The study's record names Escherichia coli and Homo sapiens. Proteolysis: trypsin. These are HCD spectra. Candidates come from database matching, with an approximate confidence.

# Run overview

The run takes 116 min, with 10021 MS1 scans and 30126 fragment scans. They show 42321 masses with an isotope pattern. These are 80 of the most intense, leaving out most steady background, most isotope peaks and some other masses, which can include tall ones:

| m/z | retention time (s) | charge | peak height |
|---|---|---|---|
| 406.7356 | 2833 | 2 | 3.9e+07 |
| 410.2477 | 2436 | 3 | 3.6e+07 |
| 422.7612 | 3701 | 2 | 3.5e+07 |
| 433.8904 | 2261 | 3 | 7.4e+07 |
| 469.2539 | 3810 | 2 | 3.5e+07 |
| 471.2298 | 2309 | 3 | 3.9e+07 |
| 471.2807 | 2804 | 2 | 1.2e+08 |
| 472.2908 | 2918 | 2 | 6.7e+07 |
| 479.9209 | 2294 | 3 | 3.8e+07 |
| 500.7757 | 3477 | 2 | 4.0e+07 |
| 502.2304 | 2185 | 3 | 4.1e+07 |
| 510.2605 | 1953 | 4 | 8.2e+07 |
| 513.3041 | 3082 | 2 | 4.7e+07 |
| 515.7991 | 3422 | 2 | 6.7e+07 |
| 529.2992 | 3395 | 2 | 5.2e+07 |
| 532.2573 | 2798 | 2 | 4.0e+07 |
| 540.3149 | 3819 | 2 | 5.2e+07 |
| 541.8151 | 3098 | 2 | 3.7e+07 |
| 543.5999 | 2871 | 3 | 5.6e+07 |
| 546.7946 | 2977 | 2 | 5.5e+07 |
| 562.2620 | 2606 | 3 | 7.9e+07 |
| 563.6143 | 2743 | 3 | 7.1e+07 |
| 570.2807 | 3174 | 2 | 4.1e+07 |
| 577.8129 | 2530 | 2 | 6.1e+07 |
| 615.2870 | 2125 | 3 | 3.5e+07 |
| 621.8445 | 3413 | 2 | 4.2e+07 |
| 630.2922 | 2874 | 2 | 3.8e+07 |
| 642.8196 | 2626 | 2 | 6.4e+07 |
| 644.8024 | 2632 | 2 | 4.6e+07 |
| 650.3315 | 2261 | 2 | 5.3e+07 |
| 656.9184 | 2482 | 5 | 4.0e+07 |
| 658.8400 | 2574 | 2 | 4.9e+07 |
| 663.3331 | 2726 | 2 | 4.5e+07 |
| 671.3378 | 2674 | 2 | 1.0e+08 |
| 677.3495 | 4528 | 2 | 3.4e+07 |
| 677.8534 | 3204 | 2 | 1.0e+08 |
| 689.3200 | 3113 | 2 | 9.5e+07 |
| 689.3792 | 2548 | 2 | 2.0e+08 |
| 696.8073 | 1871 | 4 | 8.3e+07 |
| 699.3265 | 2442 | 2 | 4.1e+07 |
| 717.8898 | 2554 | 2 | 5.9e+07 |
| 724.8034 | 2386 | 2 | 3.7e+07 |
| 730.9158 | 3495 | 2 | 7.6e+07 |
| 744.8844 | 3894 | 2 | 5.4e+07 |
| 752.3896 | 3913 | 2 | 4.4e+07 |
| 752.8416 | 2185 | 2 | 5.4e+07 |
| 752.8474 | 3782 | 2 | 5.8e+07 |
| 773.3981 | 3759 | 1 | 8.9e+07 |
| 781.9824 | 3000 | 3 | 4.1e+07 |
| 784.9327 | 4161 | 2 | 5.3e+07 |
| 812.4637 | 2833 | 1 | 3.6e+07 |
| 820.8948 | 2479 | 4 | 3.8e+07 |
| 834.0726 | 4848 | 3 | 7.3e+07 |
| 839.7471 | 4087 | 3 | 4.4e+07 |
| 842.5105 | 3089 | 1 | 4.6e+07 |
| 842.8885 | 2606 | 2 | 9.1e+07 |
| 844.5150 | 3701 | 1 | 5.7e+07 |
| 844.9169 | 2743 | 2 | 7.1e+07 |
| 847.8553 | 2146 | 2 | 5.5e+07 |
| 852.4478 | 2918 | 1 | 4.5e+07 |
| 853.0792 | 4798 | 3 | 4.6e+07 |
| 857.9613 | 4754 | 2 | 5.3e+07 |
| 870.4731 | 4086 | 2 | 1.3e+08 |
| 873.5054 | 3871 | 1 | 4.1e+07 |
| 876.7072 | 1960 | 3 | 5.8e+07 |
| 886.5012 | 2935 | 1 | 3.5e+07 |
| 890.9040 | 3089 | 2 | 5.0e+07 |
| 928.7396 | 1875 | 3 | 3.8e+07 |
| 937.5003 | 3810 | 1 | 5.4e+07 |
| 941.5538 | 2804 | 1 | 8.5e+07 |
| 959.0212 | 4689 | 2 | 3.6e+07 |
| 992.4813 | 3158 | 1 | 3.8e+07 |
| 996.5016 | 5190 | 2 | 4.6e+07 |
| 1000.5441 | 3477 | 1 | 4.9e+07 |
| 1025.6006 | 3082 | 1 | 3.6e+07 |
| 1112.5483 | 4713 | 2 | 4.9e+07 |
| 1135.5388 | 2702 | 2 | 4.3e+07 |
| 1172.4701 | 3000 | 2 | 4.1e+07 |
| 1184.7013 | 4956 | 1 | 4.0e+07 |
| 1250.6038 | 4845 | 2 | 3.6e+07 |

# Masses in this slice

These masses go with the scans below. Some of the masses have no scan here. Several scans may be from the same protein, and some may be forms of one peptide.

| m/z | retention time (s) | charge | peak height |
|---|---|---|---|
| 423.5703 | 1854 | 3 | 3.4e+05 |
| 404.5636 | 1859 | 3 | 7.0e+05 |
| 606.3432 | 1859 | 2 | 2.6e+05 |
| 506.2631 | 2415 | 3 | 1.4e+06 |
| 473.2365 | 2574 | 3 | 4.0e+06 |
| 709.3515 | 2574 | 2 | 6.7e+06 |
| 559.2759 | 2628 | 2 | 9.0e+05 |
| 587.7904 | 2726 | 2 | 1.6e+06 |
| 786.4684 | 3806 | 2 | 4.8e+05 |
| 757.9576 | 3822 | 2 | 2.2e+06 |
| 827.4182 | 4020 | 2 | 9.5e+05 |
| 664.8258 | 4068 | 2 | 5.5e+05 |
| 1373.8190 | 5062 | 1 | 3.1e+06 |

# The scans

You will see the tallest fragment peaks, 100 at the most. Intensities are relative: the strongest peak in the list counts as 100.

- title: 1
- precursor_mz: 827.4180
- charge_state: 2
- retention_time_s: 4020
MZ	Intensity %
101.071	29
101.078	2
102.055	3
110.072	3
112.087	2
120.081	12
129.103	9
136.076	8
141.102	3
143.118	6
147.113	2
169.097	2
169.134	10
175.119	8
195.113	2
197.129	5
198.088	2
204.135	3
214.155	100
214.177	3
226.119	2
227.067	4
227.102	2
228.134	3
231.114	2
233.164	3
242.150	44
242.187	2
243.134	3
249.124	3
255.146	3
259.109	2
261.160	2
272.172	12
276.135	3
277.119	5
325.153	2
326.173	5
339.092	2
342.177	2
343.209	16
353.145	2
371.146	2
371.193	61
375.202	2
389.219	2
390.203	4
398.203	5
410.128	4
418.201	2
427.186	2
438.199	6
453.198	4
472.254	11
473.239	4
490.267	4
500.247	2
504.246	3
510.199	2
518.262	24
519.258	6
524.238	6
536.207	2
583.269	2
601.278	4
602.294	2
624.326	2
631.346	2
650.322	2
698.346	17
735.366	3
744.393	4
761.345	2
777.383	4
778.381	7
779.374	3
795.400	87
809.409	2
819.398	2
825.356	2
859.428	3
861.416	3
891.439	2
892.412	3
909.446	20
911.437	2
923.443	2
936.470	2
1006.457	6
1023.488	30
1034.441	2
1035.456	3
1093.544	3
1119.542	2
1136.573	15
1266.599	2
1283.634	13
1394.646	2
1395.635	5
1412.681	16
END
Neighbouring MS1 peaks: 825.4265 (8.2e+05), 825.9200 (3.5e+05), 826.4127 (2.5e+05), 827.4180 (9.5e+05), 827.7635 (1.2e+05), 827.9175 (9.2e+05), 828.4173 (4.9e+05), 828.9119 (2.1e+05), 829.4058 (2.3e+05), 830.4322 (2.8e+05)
Peptide: [Carbamidomethyl]-AIEFLNNPPEEAPR, moderate
From: La-related protein 7 (LARP7, Q4G0J3, Homo sapiens), if the peptide is right
Fragment matches:
a1 101.07
E immonium 102.06
R-NH3 immonium 112.09
F immonium 120.08
int. AP-CO 141.10
int. AP 169.10
y1 175.12
int. PP 195.11
a2 214.16
int. PE 227.10
int. LN 228.13
int. FL-CO 233.16
b2 242.15
int. IE 243.13
int. EF-CO 249.12
y2-NH3 255.15
int. EF-H2O 259.11
int. FL 261.16
y2 272.17
int. EF 277.12
int. LNN 342.18
y3 343.21
b3 371.19
int. FLN 375.20
int. IEF 390.20
y7^2 398.20
int. NPPE 438.20
int. PPEE 453.20
y4 472.25
a4 490.27
b4-H2O 500.25
int. EFLN 504.25
b4 518.26
int. PPEEA 524.24
b5 631.35
y6 698.35
y7-H2O 777.38
y7-NH3 778.38
y7 795.40
b7 859.43
y8-H2O 891.44
y8-NH3 892.41
y8 909.45
y9-NH3 1006.46
y9 1023.49
y10-NH3 1119.54
y10 1136.57
y11-NH3 1266.60
y11 1283.63
y12 1412.68

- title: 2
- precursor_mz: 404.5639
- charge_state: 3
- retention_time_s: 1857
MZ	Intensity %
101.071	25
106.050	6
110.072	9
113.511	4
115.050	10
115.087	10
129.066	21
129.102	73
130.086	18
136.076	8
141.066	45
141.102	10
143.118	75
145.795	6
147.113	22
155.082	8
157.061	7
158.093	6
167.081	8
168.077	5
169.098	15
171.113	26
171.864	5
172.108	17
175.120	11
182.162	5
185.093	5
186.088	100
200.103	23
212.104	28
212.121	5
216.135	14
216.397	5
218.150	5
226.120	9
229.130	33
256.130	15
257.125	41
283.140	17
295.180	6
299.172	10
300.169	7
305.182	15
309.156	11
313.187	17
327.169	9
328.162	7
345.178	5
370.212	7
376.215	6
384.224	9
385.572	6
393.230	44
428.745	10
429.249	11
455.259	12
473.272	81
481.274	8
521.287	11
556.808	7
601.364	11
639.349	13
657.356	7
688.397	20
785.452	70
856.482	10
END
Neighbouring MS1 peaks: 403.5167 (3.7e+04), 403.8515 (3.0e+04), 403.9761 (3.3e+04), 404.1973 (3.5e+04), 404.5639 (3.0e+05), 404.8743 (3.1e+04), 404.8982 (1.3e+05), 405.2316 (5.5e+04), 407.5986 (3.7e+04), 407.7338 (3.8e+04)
Peptide: VAGGAAPSKPASAK, very strong
From: Nucleolar and coiled-body phosphoprotein 1 (NOLC1, Q14978, Homo sapiens)
Fragment matches:
y1-H2O 129.10
y1-NH3 130.09
a2 143.12
y1 147.11
b2 171.11
int. AGG 186.09
int. GAA 200.10
y2 218.15
int. APS 256.13
int. AGGA 257.13
y3 305.18
int. PSK 313.19
b9^2 370.21
y4 376.22
y8-H2O^2 384.22
y8^2 393.23
y9^2 428.75
y5-H2O 455.26
y5 473.27
int. PSKPA 481.27
y12^2 521.29
y13^2 556.81
y6 601.36
y7 688.40
y8 785.45
y9 856.48

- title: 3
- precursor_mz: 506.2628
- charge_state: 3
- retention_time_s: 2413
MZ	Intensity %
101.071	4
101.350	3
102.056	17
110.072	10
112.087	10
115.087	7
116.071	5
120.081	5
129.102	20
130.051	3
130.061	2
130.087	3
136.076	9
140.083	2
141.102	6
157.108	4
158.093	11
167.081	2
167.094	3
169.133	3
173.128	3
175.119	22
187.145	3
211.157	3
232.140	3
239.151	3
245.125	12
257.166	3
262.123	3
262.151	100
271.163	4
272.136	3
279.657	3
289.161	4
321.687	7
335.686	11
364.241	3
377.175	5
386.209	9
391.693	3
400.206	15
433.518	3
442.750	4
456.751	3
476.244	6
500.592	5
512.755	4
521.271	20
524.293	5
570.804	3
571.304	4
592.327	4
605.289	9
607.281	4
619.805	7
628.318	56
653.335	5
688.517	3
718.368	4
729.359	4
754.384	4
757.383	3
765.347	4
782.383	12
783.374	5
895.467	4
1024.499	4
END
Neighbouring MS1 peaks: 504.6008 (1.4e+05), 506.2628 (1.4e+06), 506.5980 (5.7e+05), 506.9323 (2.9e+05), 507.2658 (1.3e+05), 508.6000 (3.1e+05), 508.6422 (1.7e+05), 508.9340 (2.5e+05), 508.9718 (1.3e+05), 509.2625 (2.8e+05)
Peptide: RVREEEIEVDSR, very strong
From: Nucleolar and coiled-body phosphoprotein 1 (NOLC1, Q14978, Homo sapiens)
Fragment matches:
E immonium 102.06
R-NH3 immonium 112.09
b2-NH3^2 120.08
y1-H2O 157.11
y1-NH3 158.09
y1 175.12
b2-NH3 239.15
y2-NH3 245.13
y2 262.15
b4^2 271.16
b5^2 335.69
y3 377.18
b6-NH3^2 391.69
b6^2 400.21
b7^2 456.75
y4 476.24
parent-NH3^3 500.59
b8-NH3^2 512.76
b8^2 521.27
b4-NH3 524.29
b9^2 570.80
b9^2 13C 571.30
y5 605.29
b10-NH3^2 619.81
b10^2 628.32
b5-NH3 653.34
y6 718.37
b6-NH3 782.38
b7-NH3 895.47
b8-NH3 1024.50

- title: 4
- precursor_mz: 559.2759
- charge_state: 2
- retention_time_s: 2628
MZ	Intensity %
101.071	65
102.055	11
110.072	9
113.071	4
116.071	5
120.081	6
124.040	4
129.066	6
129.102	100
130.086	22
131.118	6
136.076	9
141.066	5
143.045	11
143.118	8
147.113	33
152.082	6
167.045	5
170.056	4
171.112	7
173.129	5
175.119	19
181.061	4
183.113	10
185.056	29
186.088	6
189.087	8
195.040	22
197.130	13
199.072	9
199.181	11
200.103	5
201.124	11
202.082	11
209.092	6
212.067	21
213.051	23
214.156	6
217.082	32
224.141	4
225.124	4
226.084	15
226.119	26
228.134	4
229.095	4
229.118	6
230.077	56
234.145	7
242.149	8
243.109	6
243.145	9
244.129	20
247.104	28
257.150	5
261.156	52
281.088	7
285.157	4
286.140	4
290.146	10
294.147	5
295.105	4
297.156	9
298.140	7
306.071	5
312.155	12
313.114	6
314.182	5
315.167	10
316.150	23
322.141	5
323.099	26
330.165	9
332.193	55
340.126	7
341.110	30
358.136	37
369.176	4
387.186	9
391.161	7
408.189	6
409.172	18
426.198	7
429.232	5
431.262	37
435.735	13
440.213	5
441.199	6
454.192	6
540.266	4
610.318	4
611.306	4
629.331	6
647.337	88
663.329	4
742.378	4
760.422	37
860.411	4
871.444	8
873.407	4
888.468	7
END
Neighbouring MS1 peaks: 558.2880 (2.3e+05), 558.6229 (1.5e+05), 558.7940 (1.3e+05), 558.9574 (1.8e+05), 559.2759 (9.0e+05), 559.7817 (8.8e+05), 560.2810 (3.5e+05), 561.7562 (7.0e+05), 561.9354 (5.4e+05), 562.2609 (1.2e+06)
Peptide: DNQLSEVANK, very strong
From: Nucleolar and coiled-body phosphoprotein 1 (NOLC1, Q14978, Homo sapiens)
Fragment matches:
Q immonium 101.07
E immonium 102.06
y1-H2O 129.10
y1-NH3 130.09
int. VA-CO 143.12
y1 147.11
int. VA 171.11
int. LS-CO 173.13
int. LS-H2O 183.11
int. AN 186.09
int. SE-CO 189.09
int. SE-H2O 199.07
int. LS 201.12
a2 202.08
b2-H2O 212.07
b2-NH3 213.05
int. QL-CO 214.16
int. SE 217.08
int. EV 229.12
b2 230.08
int. QL 242.15
int. NQ 243.11
y2-H2O 243.15
y2-NH3 244.13
y2 261.16
int. VAN 285.16
int. SEV-H2O 298.14
int. LSE-H2O 312.16
y3-H2O 314.18
y3-NH3 315.17
int. SEV 316.15
int. LSE 330.17
y3 332.19
b3-H2O 340.13
b3-NH3 341.11
b3 358.14
int. SEVA 387.19
int. LSEV 429.23
y4 431.26
y8-H2O^2 435.74
b4-NH3 454.19
y6-H2O 629.33
y6 647.34
y7 760.42
y8-NH3 871.44

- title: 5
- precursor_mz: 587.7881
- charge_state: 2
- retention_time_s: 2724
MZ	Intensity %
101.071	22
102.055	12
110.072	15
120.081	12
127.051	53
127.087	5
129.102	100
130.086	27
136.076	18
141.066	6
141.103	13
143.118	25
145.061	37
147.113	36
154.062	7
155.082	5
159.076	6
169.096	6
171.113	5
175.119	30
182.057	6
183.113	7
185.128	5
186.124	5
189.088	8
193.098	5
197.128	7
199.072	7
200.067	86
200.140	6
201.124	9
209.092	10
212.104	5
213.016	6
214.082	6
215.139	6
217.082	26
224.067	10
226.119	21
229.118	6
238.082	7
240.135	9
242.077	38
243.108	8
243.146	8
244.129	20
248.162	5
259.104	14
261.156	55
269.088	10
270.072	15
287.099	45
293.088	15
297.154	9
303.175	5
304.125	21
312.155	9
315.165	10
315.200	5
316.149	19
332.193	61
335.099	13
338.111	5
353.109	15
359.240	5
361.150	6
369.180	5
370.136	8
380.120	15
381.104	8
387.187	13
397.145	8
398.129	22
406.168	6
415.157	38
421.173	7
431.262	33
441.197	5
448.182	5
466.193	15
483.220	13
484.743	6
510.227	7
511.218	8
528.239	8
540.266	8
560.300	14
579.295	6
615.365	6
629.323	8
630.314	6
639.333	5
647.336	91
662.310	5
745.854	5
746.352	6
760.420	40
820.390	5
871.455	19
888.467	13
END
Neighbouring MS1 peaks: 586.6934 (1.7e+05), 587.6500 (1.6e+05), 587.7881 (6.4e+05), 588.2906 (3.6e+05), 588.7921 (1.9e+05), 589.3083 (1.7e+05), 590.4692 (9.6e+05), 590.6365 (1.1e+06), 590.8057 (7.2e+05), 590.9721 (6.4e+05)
Peptide: D[Carbamidomethyl]NQLSEVANK, very weak / [Carbamidomethyl]-DNQLSEVANK, very weak
Localization is not certain.
From: Nucleolar and coiled-body phosphoprotein 1 (NOLC1, Q14978, Homo sapiens), if the peptide is right
Fragment matches under the best match:
Q immonium 101.07
E immonium 102.06
y1-H2O 129.10
y1-NH3 130.09
int. VA-CO 143.12
a1 145.06
y1 147.11
int. VA 171.11
int. LS-H2O 183.11
int. SE-CO 189.09
int. SE-H2O 199.07
int. LS 201.12
int. SE 217.08
int. EV 229.12
int. NQ 243.11
y2-H2O 243.15
y2-NH3 244.13
a2 259.10
y2 261.16
b2-H2O 269.09
b2-NH3 270.07
b2 287.10
y3-NH3 315.17
int. SEV 316.15
y3 332.19
int. SEVA 387.19
b3-H2O 397.15
b3-NH3 398.13
b3 415.16
y4 431.26
b4-H2O 510.23
b4-NH3 511.22
b4 528.24
y5 560.30
y6-H2O 629.32
y6-NH3 630.31
y6 647.34
y7 760.42
y8-NH3 871.46

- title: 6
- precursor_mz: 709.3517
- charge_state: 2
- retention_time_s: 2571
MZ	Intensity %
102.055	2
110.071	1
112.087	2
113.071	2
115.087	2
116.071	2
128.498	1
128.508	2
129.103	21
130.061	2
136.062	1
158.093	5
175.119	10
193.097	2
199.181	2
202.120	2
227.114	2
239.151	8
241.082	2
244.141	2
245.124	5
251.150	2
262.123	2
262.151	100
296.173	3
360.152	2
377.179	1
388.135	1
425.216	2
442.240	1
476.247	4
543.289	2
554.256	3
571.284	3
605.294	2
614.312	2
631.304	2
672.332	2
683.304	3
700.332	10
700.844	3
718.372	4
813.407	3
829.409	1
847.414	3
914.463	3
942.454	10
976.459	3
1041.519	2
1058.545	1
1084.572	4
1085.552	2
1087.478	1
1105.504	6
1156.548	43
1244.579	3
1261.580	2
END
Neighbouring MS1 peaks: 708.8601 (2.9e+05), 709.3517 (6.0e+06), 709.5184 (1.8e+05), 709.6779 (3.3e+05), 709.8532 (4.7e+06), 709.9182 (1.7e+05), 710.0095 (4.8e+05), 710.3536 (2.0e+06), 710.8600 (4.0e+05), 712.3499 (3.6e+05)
Relative to scan 3, this peptide measures about 99.08 Da lighter. Shared peaks include scan 3's y1, y2, y3, y4, y5 and y6.
Peptide: [Carbamidomethyl]-VREEEIEVDSR, strong
From: Nucleolar and coiled-body phosphoprotein 1 (NOLC1, Q14978, Homo sapiens)
Fragment matches:
E immonium 102.06
R-NH3 immonium 112.09
a1 129.10
y1-NH3 158.09
y1 175.12
y2-H2O 244.14
y2-NH3 245.12
y2 262.15
b2-NH3 296.17
y3-NH3 360.15
y3 377.18
int. EEE 388.14
b3-NH3 425.22
b3 442.24
y4 476.25
a4 543.29
b4-NH3 554.26
b4 571.28
y5 605.29
y10^2 631.30
a5 672.33
b5-NH3 683.30
b5 700.33
y6 718.37
b6 813.41
y7-H2O 829.41
y7 847.41
a7 914.46
b7 942.45
y8 976.46
b8 1041.52
y9 1105.50
b9 1156.55
y10-NH3 1244.58

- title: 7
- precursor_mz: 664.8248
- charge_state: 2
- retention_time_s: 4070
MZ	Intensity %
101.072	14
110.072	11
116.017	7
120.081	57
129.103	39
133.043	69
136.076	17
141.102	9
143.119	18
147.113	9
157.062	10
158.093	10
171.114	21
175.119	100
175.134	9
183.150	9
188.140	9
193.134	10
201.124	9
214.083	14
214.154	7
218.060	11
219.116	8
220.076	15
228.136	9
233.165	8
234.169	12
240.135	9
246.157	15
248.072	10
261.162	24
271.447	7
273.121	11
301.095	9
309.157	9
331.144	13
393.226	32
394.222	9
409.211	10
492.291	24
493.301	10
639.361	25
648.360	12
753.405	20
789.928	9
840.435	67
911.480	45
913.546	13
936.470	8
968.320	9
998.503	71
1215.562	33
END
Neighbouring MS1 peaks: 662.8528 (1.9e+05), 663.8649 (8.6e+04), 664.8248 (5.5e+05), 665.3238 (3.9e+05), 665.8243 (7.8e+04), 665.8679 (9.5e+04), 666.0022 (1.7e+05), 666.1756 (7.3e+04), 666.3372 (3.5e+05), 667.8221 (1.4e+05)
Peptide: LGC[Carbamidomethyl]SASNFVFAR, very strong
From: Insulin-like growth factor 1 receptor (IGF1R, P08069, Homo sapiens)
Fragment matches:
F immonium 120.08
C(cam) immonium 133.04
a2 143.12
y1-NH3 158.09
b2 171.11
y1 175.12
int. GC[Carbamidomethyl] 218.06
int. C[Carbamidomethyl]S-CO 220.08
y2 246.16
int. C[Carbamidomethyl]S 248.07
int. ASN 273.12
b3 331.14
y3 393.23
y4 492.29
y5 639.36
y6 753.41
y7 840.44
y8 911.48
y9 998.50
y11 1215.56

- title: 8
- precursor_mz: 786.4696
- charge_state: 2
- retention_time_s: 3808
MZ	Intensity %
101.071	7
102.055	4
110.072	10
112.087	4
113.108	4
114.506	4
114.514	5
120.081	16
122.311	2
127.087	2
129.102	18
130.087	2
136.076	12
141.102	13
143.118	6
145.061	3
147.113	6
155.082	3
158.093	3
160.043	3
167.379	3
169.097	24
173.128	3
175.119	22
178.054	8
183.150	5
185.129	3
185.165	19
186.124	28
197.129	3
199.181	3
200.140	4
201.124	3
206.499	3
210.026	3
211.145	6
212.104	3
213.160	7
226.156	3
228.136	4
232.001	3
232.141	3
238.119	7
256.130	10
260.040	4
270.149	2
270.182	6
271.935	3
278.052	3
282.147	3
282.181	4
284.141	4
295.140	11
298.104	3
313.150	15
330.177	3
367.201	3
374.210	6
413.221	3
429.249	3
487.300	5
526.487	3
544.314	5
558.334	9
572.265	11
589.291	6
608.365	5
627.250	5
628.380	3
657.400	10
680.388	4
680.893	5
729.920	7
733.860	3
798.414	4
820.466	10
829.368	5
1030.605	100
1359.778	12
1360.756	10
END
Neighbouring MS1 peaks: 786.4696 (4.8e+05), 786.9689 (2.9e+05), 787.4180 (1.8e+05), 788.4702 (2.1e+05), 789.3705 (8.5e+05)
Peptide: IVGSK[Carbamidomethyl]PLYVALAQR, moderate
From: Polyadenylate-binding protein 4 (PABPC4, Q13310, Homo sapiens), if the peptide is right
Fragment matches:
Q immonium 101.07
R-NH3 immonium 112.09
Y immonium 136.08
y1-NH3 158.09
y1 175.12
a2 185.17
b2 213.16
b3 270.18
int. GSK[Carbamidomethyl] 330.18
y3 374.21
int. VGSK[Carbamidomethyl] 429.25
y4 487.30
int. PLYVA 544.31
y5 558.33
y10^2 608.37
y6 657.40
y12^2 680.39
y12^2 13C 680.89
y13^2 729.92
y7 820.47
y9 1030.61
y12 1359.78

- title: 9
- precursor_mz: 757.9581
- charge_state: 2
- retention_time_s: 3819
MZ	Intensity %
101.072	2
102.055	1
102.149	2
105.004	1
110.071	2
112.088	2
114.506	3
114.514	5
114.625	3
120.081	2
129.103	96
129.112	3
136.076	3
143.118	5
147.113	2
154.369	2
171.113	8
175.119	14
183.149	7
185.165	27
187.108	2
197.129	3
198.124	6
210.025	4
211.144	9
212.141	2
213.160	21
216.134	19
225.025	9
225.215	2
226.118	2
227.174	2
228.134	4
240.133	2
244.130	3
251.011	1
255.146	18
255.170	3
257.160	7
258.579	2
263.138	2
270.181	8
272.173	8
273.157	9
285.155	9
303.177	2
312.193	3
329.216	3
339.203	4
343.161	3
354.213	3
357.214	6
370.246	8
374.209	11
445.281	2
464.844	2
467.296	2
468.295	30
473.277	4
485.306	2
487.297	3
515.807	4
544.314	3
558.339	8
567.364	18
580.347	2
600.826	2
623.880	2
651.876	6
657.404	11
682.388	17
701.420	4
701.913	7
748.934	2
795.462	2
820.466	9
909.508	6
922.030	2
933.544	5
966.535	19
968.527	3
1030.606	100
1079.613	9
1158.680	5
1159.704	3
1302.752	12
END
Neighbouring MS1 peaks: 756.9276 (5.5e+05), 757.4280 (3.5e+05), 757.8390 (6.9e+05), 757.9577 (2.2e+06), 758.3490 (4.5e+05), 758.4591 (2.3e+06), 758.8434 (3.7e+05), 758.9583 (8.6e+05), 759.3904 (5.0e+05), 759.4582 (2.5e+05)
Peptide: IVGSKPLYVALAQR, very strong
From: Polyadenylate-binding protein 4 (PABPC4, Q13310, Homo sapiens)
Fragment matches:
Q immonium 101.07
R-NH3 immonium 112.09
R immonium 129.11
Y immonium 136.08
y1 175.12
a2 185.17
b2 213.16
int. VGS-H2O 226.12
int. VGS 244.13
int. GSK-H2O 255.15
b3 270.18
int. GSK 273.16
y2 303.18
a4 329.22
b4-H2O 339.20
b4 357.21
y3 374.21
b5-H2O 467.30
int. PLYV 473.28
b5 485.31
y4 487.30
y9^2 515.81
int. PLYVA 544.31
y5 558.34
y12^2 651.88
y6 657.40
y13^2 701.42
y7 820.47
y8 933.54
y9 1030.61
y10 1158.68
y12 1302.75

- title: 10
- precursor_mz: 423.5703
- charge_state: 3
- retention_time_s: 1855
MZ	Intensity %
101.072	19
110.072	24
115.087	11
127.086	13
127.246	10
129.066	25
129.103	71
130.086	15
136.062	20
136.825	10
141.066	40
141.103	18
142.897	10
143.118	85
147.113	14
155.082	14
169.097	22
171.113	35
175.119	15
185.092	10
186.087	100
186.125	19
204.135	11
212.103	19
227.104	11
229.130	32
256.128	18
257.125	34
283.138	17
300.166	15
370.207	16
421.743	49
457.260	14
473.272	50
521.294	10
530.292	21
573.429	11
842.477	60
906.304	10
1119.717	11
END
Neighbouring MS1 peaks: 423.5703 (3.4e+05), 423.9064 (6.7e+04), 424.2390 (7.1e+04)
Peptide: VAGGAAPSK[Carbamidomethyl]PASAK, very weak
From: Nucleolar and coiled-body phosphoprotein 1 (NOLC1, Q14978, Homo sapiens), if the peptide is right
Fragment matches:
y1-H2O 129.10
y1-NH3 130.09
a2 143.12
y1 147.11
b2 171.11
int. AGG 186.09
int. APS 256.13
int. AGGA 257.13
int. PSK[Carbamidomethyl] 370.21
y8^2 421.74
y9^2 457.26
y5 473.27
y11^2 521.29
y8 842.48

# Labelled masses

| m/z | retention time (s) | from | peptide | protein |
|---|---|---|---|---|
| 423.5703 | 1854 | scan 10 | VAGGAAPSK[Carbamidomethyl]PASAK (only a guess) | NOLC1, if the peptide is right |
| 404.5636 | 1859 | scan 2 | VAGGAAPSKPASAK | NOLC1 |
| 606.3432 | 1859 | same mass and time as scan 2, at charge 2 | VAGGAAPSKPASAK | NOLC1 |
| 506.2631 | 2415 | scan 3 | RVREEEIEVDSR | NOLC1 |
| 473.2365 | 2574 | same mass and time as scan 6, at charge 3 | [Carbamidomethyl]-VREEEIEVDSR | NOLC1 |
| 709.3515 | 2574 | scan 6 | [Carbamidomethyl]-VREEEIEVDSR | NOLC1 |
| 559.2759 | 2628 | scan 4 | DNQLSEVANK | NOLC1 |
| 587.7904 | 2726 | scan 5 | D[Carbamidomethyl]NQLSEVANK (only a guess) | NOLC1, if the peptide is right |
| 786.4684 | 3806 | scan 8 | IVGSK[Carbamidomethyl]PLYVALAQR (uncertain) | PABPC4, if the peptide is right |
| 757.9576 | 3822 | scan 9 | IVGSKPLYVALAQR | PABPC4 |
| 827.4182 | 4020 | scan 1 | [Carbamidomethyl]-AIEFLNNPPEEAPR (uncertain) | LARP7, if the peptide is right |
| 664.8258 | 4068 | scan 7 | LGC[Carbamidomethyl]SASNFVFAR | IGF1R |
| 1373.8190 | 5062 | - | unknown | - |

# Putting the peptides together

- Scans 2, 3, 4 and 6: 4 peptides of Nucleolar and coiled-body phosphoprotein 1 (NOLC1, Q14978, Homo sapiens). These scans cover residues 24-33, 497-510 and 627-638 of its 699 residues. Scans 5 and 10 may belong here too.